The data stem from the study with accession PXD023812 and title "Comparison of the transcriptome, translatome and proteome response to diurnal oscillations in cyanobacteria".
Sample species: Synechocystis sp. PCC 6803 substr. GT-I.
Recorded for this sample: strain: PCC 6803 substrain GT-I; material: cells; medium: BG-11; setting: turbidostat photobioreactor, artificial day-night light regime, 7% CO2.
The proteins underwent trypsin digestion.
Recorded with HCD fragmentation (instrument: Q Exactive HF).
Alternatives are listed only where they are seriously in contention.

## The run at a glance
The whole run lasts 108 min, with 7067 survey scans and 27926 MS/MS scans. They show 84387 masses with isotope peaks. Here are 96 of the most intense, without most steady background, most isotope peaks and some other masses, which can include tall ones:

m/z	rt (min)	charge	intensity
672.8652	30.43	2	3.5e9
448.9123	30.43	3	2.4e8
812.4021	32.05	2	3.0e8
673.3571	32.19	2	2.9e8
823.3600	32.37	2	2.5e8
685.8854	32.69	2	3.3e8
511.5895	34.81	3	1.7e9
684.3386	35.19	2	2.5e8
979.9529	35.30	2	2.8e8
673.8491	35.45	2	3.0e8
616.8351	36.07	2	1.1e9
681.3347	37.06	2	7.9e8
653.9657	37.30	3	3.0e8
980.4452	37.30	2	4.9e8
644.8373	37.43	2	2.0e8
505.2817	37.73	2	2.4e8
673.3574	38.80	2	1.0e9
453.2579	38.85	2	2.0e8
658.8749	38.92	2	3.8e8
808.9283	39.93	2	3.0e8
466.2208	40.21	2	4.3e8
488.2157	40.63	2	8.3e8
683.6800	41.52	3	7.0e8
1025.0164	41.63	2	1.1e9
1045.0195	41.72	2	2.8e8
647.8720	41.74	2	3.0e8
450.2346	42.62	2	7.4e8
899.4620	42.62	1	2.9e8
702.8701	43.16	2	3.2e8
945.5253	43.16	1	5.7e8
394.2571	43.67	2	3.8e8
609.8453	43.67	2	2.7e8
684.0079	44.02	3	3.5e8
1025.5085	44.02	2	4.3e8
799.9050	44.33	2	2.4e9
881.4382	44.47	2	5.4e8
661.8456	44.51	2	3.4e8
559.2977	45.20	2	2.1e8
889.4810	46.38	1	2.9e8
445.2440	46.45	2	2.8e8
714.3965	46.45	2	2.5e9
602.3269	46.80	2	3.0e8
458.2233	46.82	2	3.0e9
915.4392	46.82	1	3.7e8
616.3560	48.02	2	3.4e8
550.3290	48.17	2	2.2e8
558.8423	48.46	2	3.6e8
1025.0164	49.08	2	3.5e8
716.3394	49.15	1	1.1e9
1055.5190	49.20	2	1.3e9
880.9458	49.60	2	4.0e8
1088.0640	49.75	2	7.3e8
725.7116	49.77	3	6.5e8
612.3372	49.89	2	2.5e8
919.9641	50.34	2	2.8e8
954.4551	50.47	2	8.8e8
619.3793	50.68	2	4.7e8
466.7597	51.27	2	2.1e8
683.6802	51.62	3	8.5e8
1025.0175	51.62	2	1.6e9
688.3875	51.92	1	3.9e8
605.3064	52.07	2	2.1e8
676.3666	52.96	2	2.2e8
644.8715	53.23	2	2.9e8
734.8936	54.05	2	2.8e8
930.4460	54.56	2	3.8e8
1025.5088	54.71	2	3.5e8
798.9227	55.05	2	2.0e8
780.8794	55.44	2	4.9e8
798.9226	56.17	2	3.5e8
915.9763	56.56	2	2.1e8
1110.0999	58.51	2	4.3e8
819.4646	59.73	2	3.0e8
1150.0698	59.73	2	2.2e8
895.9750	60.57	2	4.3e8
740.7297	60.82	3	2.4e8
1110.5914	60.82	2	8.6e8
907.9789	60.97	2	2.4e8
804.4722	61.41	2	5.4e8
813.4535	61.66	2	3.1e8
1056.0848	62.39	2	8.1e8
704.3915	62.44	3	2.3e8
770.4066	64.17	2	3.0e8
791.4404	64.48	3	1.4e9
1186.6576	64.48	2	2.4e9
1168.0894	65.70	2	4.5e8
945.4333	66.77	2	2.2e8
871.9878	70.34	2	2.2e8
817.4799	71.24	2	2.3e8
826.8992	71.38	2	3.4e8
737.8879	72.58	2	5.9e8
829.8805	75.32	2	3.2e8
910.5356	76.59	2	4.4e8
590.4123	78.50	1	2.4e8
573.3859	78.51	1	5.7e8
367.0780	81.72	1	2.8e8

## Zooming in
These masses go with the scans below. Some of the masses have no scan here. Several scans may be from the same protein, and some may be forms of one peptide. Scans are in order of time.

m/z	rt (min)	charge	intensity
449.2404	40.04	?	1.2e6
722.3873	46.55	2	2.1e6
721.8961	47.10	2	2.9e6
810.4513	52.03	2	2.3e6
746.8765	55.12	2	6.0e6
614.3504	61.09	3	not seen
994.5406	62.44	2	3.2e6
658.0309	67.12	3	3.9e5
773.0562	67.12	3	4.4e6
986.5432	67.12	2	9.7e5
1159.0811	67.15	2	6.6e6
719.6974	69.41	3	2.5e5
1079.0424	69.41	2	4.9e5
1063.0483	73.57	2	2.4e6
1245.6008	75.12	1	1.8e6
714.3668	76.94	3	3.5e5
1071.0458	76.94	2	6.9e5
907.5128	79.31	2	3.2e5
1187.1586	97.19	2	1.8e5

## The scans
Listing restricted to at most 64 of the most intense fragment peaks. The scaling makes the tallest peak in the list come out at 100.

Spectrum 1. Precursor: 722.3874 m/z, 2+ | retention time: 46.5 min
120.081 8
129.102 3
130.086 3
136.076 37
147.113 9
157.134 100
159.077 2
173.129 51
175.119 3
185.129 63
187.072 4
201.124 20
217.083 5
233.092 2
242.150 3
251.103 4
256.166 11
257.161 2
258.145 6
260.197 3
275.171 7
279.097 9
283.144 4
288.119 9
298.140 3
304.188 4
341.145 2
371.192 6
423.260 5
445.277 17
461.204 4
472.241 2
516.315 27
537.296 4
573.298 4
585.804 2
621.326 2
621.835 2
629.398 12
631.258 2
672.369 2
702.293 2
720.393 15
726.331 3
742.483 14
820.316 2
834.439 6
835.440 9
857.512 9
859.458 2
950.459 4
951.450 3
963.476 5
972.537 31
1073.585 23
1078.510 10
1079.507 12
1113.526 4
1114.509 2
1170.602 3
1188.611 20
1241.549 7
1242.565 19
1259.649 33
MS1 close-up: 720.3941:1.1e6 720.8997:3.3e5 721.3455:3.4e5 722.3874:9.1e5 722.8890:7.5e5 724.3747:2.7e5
Plausible peptides:
1. AIADTN[Deamidated]DLIAGLQK	0.99
Assignments: y1 at 147.113, y2 at 275.171, y4 at 445.277, y5 at 516.315, y6 at 629.398, y7 at 742.483, y8 at 857.512, y9 at 972.537, y10 at 1073.585, y10(2+) at 537.296, y11 at 1188.611, y12 at 1259.649, b2 at 185.129, b3 at 256.166, b4 at 371.192, b5 at 472.241, b7 at 702.293, y1-H2O at 129.102, y1-NH3 at 130.086, y2-H2O at 257.161, y2-NH3 at 258.145, y11-H2O at 1170.602, y11-H2O(2+) at 585.804, y12-H2O(2+) at 621.326, a2 at 157.134, internal-AD-CO at 159.077, internal-AD at 187.072, internal-DT at 217.083, internal-LQ at 242.150, internal-ADT at 288.119

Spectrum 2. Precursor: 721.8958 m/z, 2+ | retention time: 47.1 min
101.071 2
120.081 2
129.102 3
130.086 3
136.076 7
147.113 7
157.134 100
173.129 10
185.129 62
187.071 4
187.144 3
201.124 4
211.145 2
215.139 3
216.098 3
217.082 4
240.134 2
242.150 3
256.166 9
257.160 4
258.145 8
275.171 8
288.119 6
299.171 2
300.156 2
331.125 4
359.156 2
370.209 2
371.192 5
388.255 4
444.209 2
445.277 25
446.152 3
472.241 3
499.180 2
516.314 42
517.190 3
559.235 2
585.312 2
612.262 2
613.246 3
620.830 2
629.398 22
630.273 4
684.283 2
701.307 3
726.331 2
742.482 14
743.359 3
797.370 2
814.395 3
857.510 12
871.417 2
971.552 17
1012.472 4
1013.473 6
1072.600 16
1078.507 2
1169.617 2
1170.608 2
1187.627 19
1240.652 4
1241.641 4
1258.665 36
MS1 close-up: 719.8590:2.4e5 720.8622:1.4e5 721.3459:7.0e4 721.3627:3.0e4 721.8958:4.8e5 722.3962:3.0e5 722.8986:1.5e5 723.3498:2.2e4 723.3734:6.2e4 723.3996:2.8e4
Against scan 1, this peptide measures about 0.98 Da lighter. Recurring here: that scan's b5, y1, y2, y4, y5, y6, y7 and y8. Moved by the same mass: that scan's b7 to 701.307, y9 to 971.552, y10 to 1072.600, y11 to 1187.627, y12 to 1258.665.
Plausible peptides:
1. AIADTNDLIAGLQK	0.99
Assignments: y1 at 147.113, y2 at 275.171, y3 at 388.255, y4 at 445.277, y5 at 516.314, y6 at 629.398, y7 at 742.482, y8 at 857.510, y9 at 971.552, y10 at 1072.600, y11 at 1187.627, y12 at 1258.665, b2 at 185.129, b3 at 256.166, b4 at 371.192, b5 at 472.241, b7 at 701.307, b8 at 814.395, y1-H2O at 129.102, y1-NH3 at 130.086, y2-H2O at 257.160, y2-NH3 at 258.145, y11-H2O at 1169.617, y11-NH3 at 1170.608, y11-H2O(2+) at 585.312, y12-H2O at 1240.652, y12-NH3 at 1241.641, y12-H2O(2+) at 620.830, b7-NH3 at 684.283, b8-NH3 at 797.370, a2 at 157.134, internal-AD at 187.071, internal-TN at 216.098, internal-DT at 217.082, internal-LQ at 242.150, internal-ADT at 288.119, internal-GLQ at 299.171, internal-IAD at 300.156, internal-DTN at 331.125, internal-AGLQ at 370.209, internal-TNDL at 444.209, internal-DTND at 446.152, imm Q at 101.071

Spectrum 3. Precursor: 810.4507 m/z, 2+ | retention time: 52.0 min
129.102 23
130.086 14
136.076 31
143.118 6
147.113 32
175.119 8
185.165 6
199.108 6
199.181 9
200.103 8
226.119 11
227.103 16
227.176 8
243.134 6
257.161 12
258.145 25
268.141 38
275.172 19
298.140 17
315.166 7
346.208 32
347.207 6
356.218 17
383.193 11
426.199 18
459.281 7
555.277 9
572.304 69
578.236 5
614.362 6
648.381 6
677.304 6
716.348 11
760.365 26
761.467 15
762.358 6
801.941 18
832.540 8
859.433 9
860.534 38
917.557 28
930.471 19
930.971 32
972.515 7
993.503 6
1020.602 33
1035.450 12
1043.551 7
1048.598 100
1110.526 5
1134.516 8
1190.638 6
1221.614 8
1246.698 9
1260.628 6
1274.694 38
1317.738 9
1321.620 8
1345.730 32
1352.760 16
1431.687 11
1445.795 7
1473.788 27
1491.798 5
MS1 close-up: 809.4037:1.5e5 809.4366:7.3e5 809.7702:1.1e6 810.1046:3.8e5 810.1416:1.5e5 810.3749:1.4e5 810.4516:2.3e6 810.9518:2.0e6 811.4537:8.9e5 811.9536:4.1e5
Plausible peptides:
1. [Gln->pyro-Glu]-QRPVLALVGMPEAQK	0.99
Assignments: y1 at 147.113, y2 at 275.172, y3 at 346.208, y5 at 572.304, y7 at 760.365, y8 at 859.433, y9 at 972.515, y10 at 1043.551, y13 at 1352.760, b2 at 268.141, b6 at 648.381, b7 at 761.467, b8 at 860.534, b9 at 917.557, b9(2+) at 459.281, b10 at 1048.598, b12 at 1274.694, b13 at 1345.730, b14 at 1473.788, y1-H2O at 129.102, y1-NH3 at 130.086, y2-H2O at 257.161, y2-NH3 at 258.145, y5-NH3 at 555.277, a8 at 832.540, a10 at 1020.602, a12 at 1246.698, a13 at 1317.738, a14 at 1445.795, prec-NH3(2+) at 801.941, internal-PE-CO at 199.108, internal-AQ at 200.103, internal-PE at 227.103, internal-PEA at 298.140, internal-PEAQ at 426.199

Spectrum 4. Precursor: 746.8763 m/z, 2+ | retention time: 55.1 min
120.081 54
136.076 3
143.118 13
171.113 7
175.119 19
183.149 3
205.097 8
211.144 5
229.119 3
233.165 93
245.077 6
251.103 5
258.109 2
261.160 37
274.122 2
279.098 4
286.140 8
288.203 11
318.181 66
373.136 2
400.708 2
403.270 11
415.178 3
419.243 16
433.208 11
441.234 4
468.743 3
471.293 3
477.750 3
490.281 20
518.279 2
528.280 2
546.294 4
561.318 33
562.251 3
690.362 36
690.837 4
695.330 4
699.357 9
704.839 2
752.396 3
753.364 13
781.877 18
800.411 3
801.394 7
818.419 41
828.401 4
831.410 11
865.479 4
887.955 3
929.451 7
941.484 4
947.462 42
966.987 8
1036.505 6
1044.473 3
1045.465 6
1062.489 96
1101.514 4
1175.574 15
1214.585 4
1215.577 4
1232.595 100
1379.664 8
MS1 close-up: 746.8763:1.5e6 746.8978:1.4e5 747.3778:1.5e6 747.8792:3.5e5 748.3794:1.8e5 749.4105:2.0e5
Plausible peptides:
1. LFGLDEQEAAMLR	0.99
Assignments: y1 at 175.119, y2 at 288.203, y3 at 419.243, y4 at 490.281, y5 at 561.318, y6 at 690.362, y7 at 818.419, y8 at 947.462, y9 at 1062.489, y10 at 1175.574, y11 at 1232.595, y12 at 1379.664, b2 at 261.160, b3 at 318.181, b5 at 546.294, y7-H2O at 800.411, y7-NH3 at 801.394, y7-H2O(2+) at 400.708, y8-H2O at 929.451, y9-H2O at 1044.473, y9-NH3 at 1045.465, y11-H2O at 1214.585, y11-NH3 at 1215.577, b5-H2O at 528.280, a2 at 233.165, internal-GL-CO at 143.118, internal-GL at 171.113, internal-FG at 205.097, internal-LD at 229.119, internal-DE at 245.077, internal-EQ at 258.109, internal-AAM at 274.122, internal-GLD at 286.140, internal-DEQ at 373.136, internal-FGLD at 433.208, imm F at 120.081

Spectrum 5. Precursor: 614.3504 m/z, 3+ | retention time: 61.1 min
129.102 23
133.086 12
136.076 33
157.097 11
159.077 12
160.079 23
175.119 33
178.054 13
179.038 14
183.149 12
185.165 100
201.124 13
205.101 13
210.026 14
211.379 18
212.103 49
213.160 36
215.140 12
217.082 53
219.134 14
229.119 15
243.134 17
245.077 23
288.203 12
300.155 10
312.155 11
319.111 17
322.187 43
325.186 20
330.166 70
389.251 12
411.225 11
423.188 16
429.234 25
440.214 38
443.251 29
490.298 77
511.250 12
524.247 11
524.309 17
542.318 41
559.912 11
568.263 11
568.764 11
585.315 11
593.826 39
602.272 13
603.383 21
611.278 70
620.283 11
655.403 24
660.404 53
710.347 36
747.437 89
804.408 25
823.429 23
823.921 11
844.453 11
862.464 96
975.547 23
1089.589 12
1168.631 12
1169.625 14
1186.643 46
Plausible peptides:
1. VISELLPNLDSGLTTLR	0.99
Assignments: y1 at 175.119, y2 at 288.203, y3 at 389.251, y4 at 490.298, y5 at 603.383, y6 at 660.404, y7 at 747.437, y8 at 862.464, y9 at 975.547, y10 at 1089.589, y11 at 1186.643, y11(2+) at 593.826, b2 at 213.160, b4 at 429.234, b5 at 542.318, b6 at 655.403, y8-H2O at 844.453, y11-H2O at 1168.631, y11-NH3 at 1169.625, y11-NH3(2+) at 585.315, b4-H2O at 411.225, b5-H2O at 524.309, a2 at 185.165, internal-IS at 201.124, internal-PN at 212.103, internal-LT at 215.140, internal-SE at 217.082, internal-LD at 229.119, internal-EL at 243.134, internal-ISE-H2O at 312.155, internal-LPN at 325.186, internal-ISE at 330.166, internal-PNLD at 440.214, internal-ISEL at 443.251
Probable second peptide in the scan: GVLEYTDLELVSSDFR, charge 3, m/z 614.98; its peaks: b2 at 157.097, y2 at 322.187, y4 at 524.247, y5 at 611.278, y6 at 710.347, y7 at 823.429

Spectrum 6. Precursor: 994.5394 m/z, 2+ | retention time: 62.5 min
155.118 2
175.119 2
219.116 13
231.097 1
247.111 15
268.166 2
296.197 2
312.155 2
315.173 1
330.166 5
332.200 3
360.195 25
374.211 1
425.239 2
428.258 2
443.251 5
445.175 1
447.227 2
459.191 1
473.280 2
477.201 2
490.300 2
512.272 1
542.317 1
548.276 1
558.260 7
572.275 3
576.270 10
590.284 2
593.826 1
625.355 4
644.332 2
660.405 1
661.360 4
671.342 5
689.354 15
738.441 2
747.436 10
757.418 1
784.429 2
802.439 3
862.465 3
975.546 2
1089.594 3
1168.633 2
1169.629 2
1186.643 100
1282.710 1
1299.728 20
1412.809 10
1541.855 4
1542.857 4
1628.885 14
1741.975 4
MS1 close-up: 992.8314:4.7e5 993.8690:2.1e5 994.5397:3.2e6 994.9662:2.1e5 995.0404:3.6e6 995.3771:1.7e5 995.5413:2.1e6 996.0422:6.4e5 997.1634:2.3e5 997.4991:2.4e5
Relative to scan 5, the neutral mass is about 147.03 Da heavier. The peaks in common include that scan's y4, y6, y7, y8, y9, y10, y11 and y11(2+). Shifted by that mass: scan 5's b2 to 360.195 (b3 here), b4 to 576.270 (b5 here), b5 to 689.354 (b6 here), b6 to 802.439 (b7 here).
Plausible peptides:
1. M[Oxidation]VISELLPNLDSGLTTLR	0.99
Assignments: y1 at 175.119, y4 at 490.300, y6 at 660.405, y7 at 747.436, y8 at 862.465, y9 at 975.546, y10 at 1089.594, y11 at 1186.643, y11(2+) at 593.826, y12 at 1299.728, y13 at 1412.809, y14 at 1541.855, y15 at 1628.885, y16 at 1741.975, b2 at 247.111, b3 at 360.195, b4 at 447.227, b5 at 576.270, b6 at 689.354, b7 at 802.439, y11-H2O at 1168.633, y12-NH3 at 1282.710, b3-CH4SO at 296.197, b5-CH4SO at 512.272, b5-H2O at 558.260, b6-CH4SO at 625.355, b6-H2O at 671.342, b7-CH4SO at 738.441, b7-H2O at 784.429, a2 at 219.116, a3 at 332.200, a5 at 548.276, a6 at 661.360, internal-ISE-H2O at 312.155, internal-ISE at 330.166, internal-ISEL at 443.251, y11-H2O isotope at 1169.629, y14 isotope at 1542.857

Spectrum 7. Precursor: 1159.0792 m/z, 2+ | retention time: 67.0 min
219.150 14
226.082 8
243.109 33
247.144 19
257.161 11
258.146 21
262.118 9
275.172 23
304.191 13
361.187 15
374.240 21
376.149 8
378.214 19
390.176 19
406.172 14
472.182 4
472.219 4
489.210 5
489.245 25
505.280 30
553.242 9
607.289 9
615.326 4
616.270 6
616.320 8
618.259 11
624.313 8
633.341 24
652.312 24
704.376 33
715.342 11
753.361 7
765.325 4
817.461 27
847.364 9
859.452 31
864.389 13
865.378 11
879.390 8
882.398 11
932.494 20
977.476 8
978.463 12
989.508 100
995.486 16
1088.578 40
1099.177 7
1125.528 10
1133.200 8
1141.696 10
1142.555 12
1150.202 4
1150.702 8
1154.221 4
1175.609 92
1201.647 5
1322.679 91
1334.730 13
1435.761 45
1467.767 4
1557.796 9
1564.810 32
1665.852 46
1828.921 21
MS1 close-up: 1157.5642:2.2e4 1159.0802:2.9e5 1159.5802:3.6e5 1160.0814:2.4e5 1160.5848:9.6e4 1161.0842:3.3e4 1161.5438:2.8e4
Plausible peptides:
1. VFNQYTELFSVGDLAQMVQK	0.99
Assignments: y2 at 275.172, y3 at 374.240, y4 at 505.280, y5 at 633.341, y6 at 704.376, y7 at 817.461, y8 at 932.494, y9 at 989.508, y10 at 1088.578, y11 at 1175.609, y12 at 1322.679, y13 at 1435.761, y14 at 1564.810, y15 at 1665.852, y16 at 1828.921, b2 at 247.144, b3 at 361.187, b4 at 489.245, b5 at 652.312, b6 at 753.361, b7 at 882.398, b8 at 995.486, b9 at 1142.555, y2-H2O at 257.161, y2-NH3 at 258.146, b4-NH3 at 472.219, b7-H2O at 864.389, b7-NH3 at 865.378, b8-H2O at 977.476, b8-NH3 at 978.463, b9-NH3 at 1125.528, a2 at 219.150, a5 at 624.313, internal-NQ at 243.109, internal-FN at 262.118, internal-FNQ at 390.176, internal-NQY at 406.172, internal-FNQY at 553.242

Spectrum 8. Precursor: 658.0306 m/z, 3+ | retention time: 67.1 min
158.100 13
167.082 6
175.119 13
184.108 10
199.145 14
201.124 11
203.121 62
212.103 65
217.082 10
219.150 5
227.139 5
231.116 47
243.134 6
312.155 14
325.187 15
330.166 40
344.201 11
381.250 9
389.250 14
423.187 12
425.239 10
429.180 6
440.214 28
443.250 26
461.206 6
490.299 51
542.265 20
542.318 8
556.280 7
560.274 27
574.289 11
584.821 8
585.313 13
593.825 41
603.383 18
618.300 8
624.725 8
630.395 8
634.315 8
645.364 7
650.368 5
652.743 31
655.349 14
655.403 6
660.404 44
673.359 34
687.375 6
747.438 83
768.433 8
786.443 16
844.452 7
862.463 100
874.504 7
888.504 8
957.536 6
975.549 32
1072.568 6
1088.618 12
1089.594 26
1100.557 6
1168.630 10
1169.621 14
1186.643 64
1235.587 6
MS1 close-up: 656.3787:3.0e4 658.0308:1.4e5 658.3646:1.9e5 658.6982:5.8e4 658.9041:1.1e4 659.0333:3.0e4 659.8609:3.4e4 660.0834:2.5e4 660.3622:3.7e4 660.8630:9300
Against scan 6, the neutral mass is about 15.99 Da lighter. The peaks in common include that scan's y4, y6, y7, y8, y9, y10, y11 and y11(2+). Moved by the same mass: that scan's b2 to 231.116, b3 to 344.201, b5 to 560.274, b6 to 673.359, b7 to 786.443.
Plausible peptides:
1. MVISELLPNLDSGLTTLR	0.99
Assignments: y1 at 175.119, y3 at 389.250, y4 at 490.299, y5 at 603.383, y6 at 660.404, y7 at 747.438, y8 at 862.463, y9 at 975.549, y10 at 1089.594, y11 at 1186.643, y11(2+) at 593.825, y12(2+) at 650.368, b2 at 231.116, b3 at 344.201, b5 at 560.274, b6 at 673.359, b7 at 786.443, y8-H2O at 844.452, y9-H2O at 957.536, y10-NH3 at 1072.568, y11-H2O at 1168.630, y11-NH3 at 1169.621, y11-H2O(2+) at 584.821, y11-NH3(2+) at 585.313, b5-H2O at 542.265, b6-H2O at 655.349, b7-H2O at 768.433, a2 at 203.121, a6 at 645.364, internal-PN-CO at 184.108, internal-IS at 201.124, internal-PN at 212.103, internal-SE at 217.082, internal-EL at 243.134, internal-ISE-H2O at 312.155, internal-LPN at 325.187, internal-ISE at 330.166, internal-PNLD at 440.214, internal-ISEL at 443.250

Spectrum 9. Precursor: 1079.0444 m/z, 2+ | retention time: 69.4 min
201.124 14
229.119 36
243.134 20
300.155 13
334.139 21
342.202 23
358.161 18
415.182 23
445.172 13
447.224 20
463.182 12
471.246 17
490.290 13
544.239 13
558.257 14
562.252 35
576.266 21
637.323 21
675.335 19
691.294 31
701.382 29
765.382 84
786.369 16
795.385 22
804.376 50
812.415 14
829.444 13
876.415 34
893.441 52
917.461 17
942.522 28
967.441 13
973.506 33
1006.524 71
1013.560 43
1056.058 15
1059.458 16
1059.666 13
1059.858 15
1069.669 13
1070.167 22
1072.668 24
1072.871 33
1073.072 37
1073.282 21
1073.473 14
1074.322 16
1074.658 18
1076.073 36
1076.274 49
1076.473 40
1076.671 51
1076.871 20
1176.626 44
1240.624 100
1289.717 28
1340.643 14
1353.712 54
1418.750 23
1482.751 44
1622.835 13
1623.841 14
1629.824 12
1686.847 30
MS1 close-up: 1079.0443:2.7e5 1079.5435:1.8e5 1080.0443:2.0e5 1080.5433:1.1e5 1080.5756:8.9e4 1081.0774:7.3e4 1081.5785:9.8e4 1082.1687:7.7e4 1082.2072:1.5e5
Plausible peptides:
1. IDIEGFELYALQGAM[Oxidation]ETLK	0.99
Assignments: y4 at 490.290, y5 at 637.323, y7 at 765.382, y8 at 893.441, y9 at 1006.524, y11 at 1240.624, y12 at 1353.712, y13 at 1482.751, y14 at 1629.824, y15 at 1686.847, b2 at 229.119, b3 at 342.202, b4 at 471.246, b6 at 675.335, b7 at 804.376, b8 at 917.461, y7-CH4SO at 701.382, y8-CH4SO at 829.444, y8-NH3 at 876.415, y9-CH4SO at 942.522, y10-CH4SO at 1013.560, y11-CH4SO at 1176.626, y12-CH4SO at 1289.717, y13-CH4SO at 1418.750, y15-CH4SO at 1622.835, b7-H2O at 786.369, a2 at 201.124, internal-IE at 243.134, internal-IEG at 300.155, internal-EGF at 334.139, internal-DIE at 358.161, internal-DIEG at 415.182, internal-IEGF at 447.224, internal-EGFE at 463.182, y15-CH4SO isotope at 1623.841

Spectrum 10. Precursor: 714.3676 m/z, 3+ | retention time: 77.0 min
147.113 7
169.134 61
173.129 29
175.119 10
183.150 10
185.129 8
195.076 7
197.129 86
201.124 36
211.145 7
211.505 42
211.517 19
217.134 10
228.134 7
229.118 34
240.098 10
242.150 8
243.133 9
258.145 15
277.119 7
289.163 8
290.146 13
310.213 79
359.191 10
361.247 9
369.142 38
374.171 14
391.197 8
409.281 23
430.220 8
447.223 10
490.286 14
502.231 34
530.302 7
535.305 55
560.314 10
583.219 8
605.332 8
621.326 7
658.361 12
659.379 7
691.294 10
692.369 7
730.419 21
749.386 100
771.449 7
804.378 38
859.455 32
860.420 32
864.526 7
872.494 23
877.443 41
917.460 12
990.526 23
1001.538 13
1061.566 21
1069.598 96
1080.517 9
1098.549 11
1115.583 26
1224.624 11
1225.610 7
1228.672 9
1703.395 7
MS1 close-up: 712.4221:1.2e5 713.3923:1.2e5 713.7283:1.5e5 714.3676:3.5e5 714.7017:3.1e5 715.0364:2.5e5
Against scan 9, the neutral mass is about 15.99 Da lighter. Shared peaks include scan 9's b2, b7, b8 and y4. Shifted by that mass: that scan's y5 to 621.326, y7 to 749.386, y8 to 877.443, y9 to 990.526, y11 to 1224.624.
Plausible peptides:
1. IDIEGFELYALQGAMETLK	0.99
Assignments: y1 at 147.113, y3 at 361.247, y4 at 490.286, y5 at 621.326, y6 at 692.369, y7 at 749.386, y8 at 877.443, y9 at 990.526, y10 at 1061.566, y11 at 1224.624, b2 at 229.118, b7 at 804.378, b8 at 917.460, b9 at 1080.517, y8-NH3 at 860.420, y8-H2O(2+) at 430.220, a2 at 201.124, internal-IEGF at 447.223

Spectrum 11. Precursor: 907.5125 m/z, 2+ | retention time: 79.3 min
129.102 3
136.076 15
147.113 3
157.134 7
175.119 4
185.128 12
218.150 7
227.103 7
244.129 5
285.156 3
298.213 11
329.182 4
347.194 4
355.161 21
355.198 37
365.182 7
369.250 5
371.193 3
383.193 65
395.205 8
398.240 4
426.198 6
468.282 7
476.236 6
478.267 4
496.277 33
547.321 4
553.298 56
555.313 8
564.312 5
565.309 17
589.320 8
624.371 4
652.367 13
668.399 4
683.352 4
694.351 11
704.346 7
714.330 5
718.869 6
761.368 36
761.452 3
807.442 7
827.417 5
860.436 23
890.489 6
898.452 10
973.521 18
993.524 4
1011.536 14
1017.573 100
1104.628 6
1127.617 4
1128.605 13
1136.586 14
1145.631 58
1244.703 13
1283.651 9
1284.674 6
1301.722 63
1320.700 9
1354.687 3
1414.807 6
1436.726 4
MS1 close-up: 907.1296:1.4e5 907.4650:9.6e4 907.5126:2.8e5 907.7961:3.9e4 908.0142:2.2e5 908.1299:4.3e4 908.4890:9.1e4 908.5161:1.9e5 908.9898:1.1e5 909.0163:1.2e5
Plausible peptides:
1. QSALLGVQPLLEGLGYR	0.99
Assignments: y1 at 175.119, y3 at 395.205, y5 at 565.309, y6 at 694.351, y7 at 807.442, y9 at 1017.573, y10 at 1145.631, y11 at 1244.703, y12 at 1301.722, y13 at 1414.807, y10-H2O at 1127.617, y10-NH3 at 1128.605, y10-H2O(2+) at 564.312, b4-NH3 at 383.193, b5-NH3 at 496.277, b6-NH3 at 553.298, b7-NH3 at 652.367, internal-GVQ at 285.156, internal-LGVQ at 398.240, imm Y at 136.076
Probable second peptide in the scan: AILAGELDDLPEQAFYLVGDIEEAK, charge 3, m/z 907.13; its peaks: y1 at 147.113, b2 at 185.128, y2 at 218.150, b3 at 298.213, y3 at 347.194, b4 at 369.250, y4 at 476.236, b6 at 555.313, y5 at 589.320, b7 at 668.399, y6 at 704.346, y7 at 761.368, y8 at 860.436, b9 at 898.452, y9 at 973.521, b10 at 1011.536, y10 at 1136.586, y11 at 1283.651, y12 at 1354.687, b14 at 1436.726

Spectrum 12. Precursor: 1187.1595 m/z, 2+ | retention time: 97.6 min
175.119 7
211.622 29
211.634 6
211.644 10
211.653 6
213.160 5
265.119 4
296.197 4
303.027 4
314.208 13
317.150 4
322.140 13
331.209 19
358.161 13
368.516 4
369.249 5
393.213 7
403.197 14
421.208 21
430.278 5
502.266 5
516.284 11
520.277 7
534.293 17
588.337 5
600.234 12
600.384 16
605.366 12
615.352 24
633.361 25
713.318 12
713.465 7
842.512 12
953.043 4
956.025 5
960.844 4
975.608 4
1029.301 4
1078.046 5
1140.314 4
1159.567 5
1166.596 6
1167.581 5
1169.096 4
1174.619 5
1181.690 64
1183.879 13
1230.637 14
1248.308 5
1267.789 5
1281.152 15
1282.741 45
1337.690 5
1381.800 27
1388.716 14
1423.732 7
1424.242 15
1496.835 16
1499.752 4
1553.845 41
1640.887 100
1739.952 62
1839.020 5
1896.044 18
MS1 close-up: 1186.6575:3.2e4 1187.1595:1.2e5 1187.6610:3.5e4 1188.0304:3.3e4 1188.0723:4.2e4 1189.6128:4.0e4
Plausible peptides: no confident match
A peptide near this m/z would explain some peaks: LVTYGVVSGDVTPIEEIGLVGVR, charge 2, m/z 1186.66; its peaks: y1 at 175.119, b2 at 213.160, b3 at 314.208, y3 at 331.209, y4 at 430.278, b5 at 534.293, y6 at 600.384, b6 at 633.361, y7 at 713.465, y8 at 842.512, y11 at 1181.690, y12 at 1282.741, y13 at 1381.800, y14 at 1496.835, y15 at 1553.845, y16 at 1640.887, y17 at 1739.952, y18 at 1839.020, y19 at 1896.044

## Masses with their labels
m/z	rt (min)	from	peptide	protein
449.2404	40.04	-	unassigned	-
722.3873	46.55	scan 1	AIADTN[Deamidated]DLIAGLQK	Sll1456 protein (P73445)
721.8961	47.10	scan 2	AIADTNDLIAGLQK	Sll1456 protein (P73445)
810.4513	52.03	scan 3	[Gln->pyro-Glu]-QRPVLALVGMPEAQK	cysQ
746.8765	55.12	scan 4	LFGLDEQEAAMLR	Sll1456 protein (P73445)
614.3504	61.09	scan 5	VISELLPNLDSGLTTLR	cysQ
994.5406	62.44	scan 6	M[Oxidation]VISELLPNLDSGLTTLR	cysQ
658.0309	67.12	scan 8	MVISELLPNLDSGLTTLR	cysQ
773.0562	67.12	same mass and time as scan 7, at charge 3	VFNQYTELFSVGDLAQMVQK	sqdB
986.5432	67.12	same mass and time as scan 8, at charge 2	MVISELLPNLDSGLTTLR	cysQ
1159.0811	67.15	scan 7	VFNQYTELFSVGDLAQMVQK	sqdB
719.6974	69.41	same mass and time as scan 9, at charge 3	IDIEGFELYALQGAM[Oxidation]ETLK	Sll1456 protein (P73445)
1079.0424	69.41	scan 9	IDIEGFELYALQGAM[Oxidation]ETLK	Sll1456 protein (P73445)
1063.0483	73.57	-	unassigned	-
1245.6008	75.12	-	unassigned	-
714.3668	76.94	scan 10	IDIEGFELYALQGAMETLK	Sll1456 protein (P73445)
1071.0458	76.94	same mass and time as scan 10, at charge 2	IDIEGFELYALQGAMETLK	Sll1456 protein (P73445)
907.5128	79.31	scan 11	QSALLGVQPLLEGLGYR	Sll1456 protein (P73445)
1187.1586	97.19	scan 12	unassigned	-

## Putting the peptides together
- Scans 1, 2, 4, 9, 10 and 11: 4 peptides of Sll1456 protein (sll1456, P73445). These scans cover residues 12-38, 237-255 and 273-289 of its 302 residues.
- Scans 3, 5, 6 and 8: 3 peptides of inositol-phosphate phosphatase (cysQ, Q55507). These scans cover residues 1-18 and 123-137 of its 291 residues.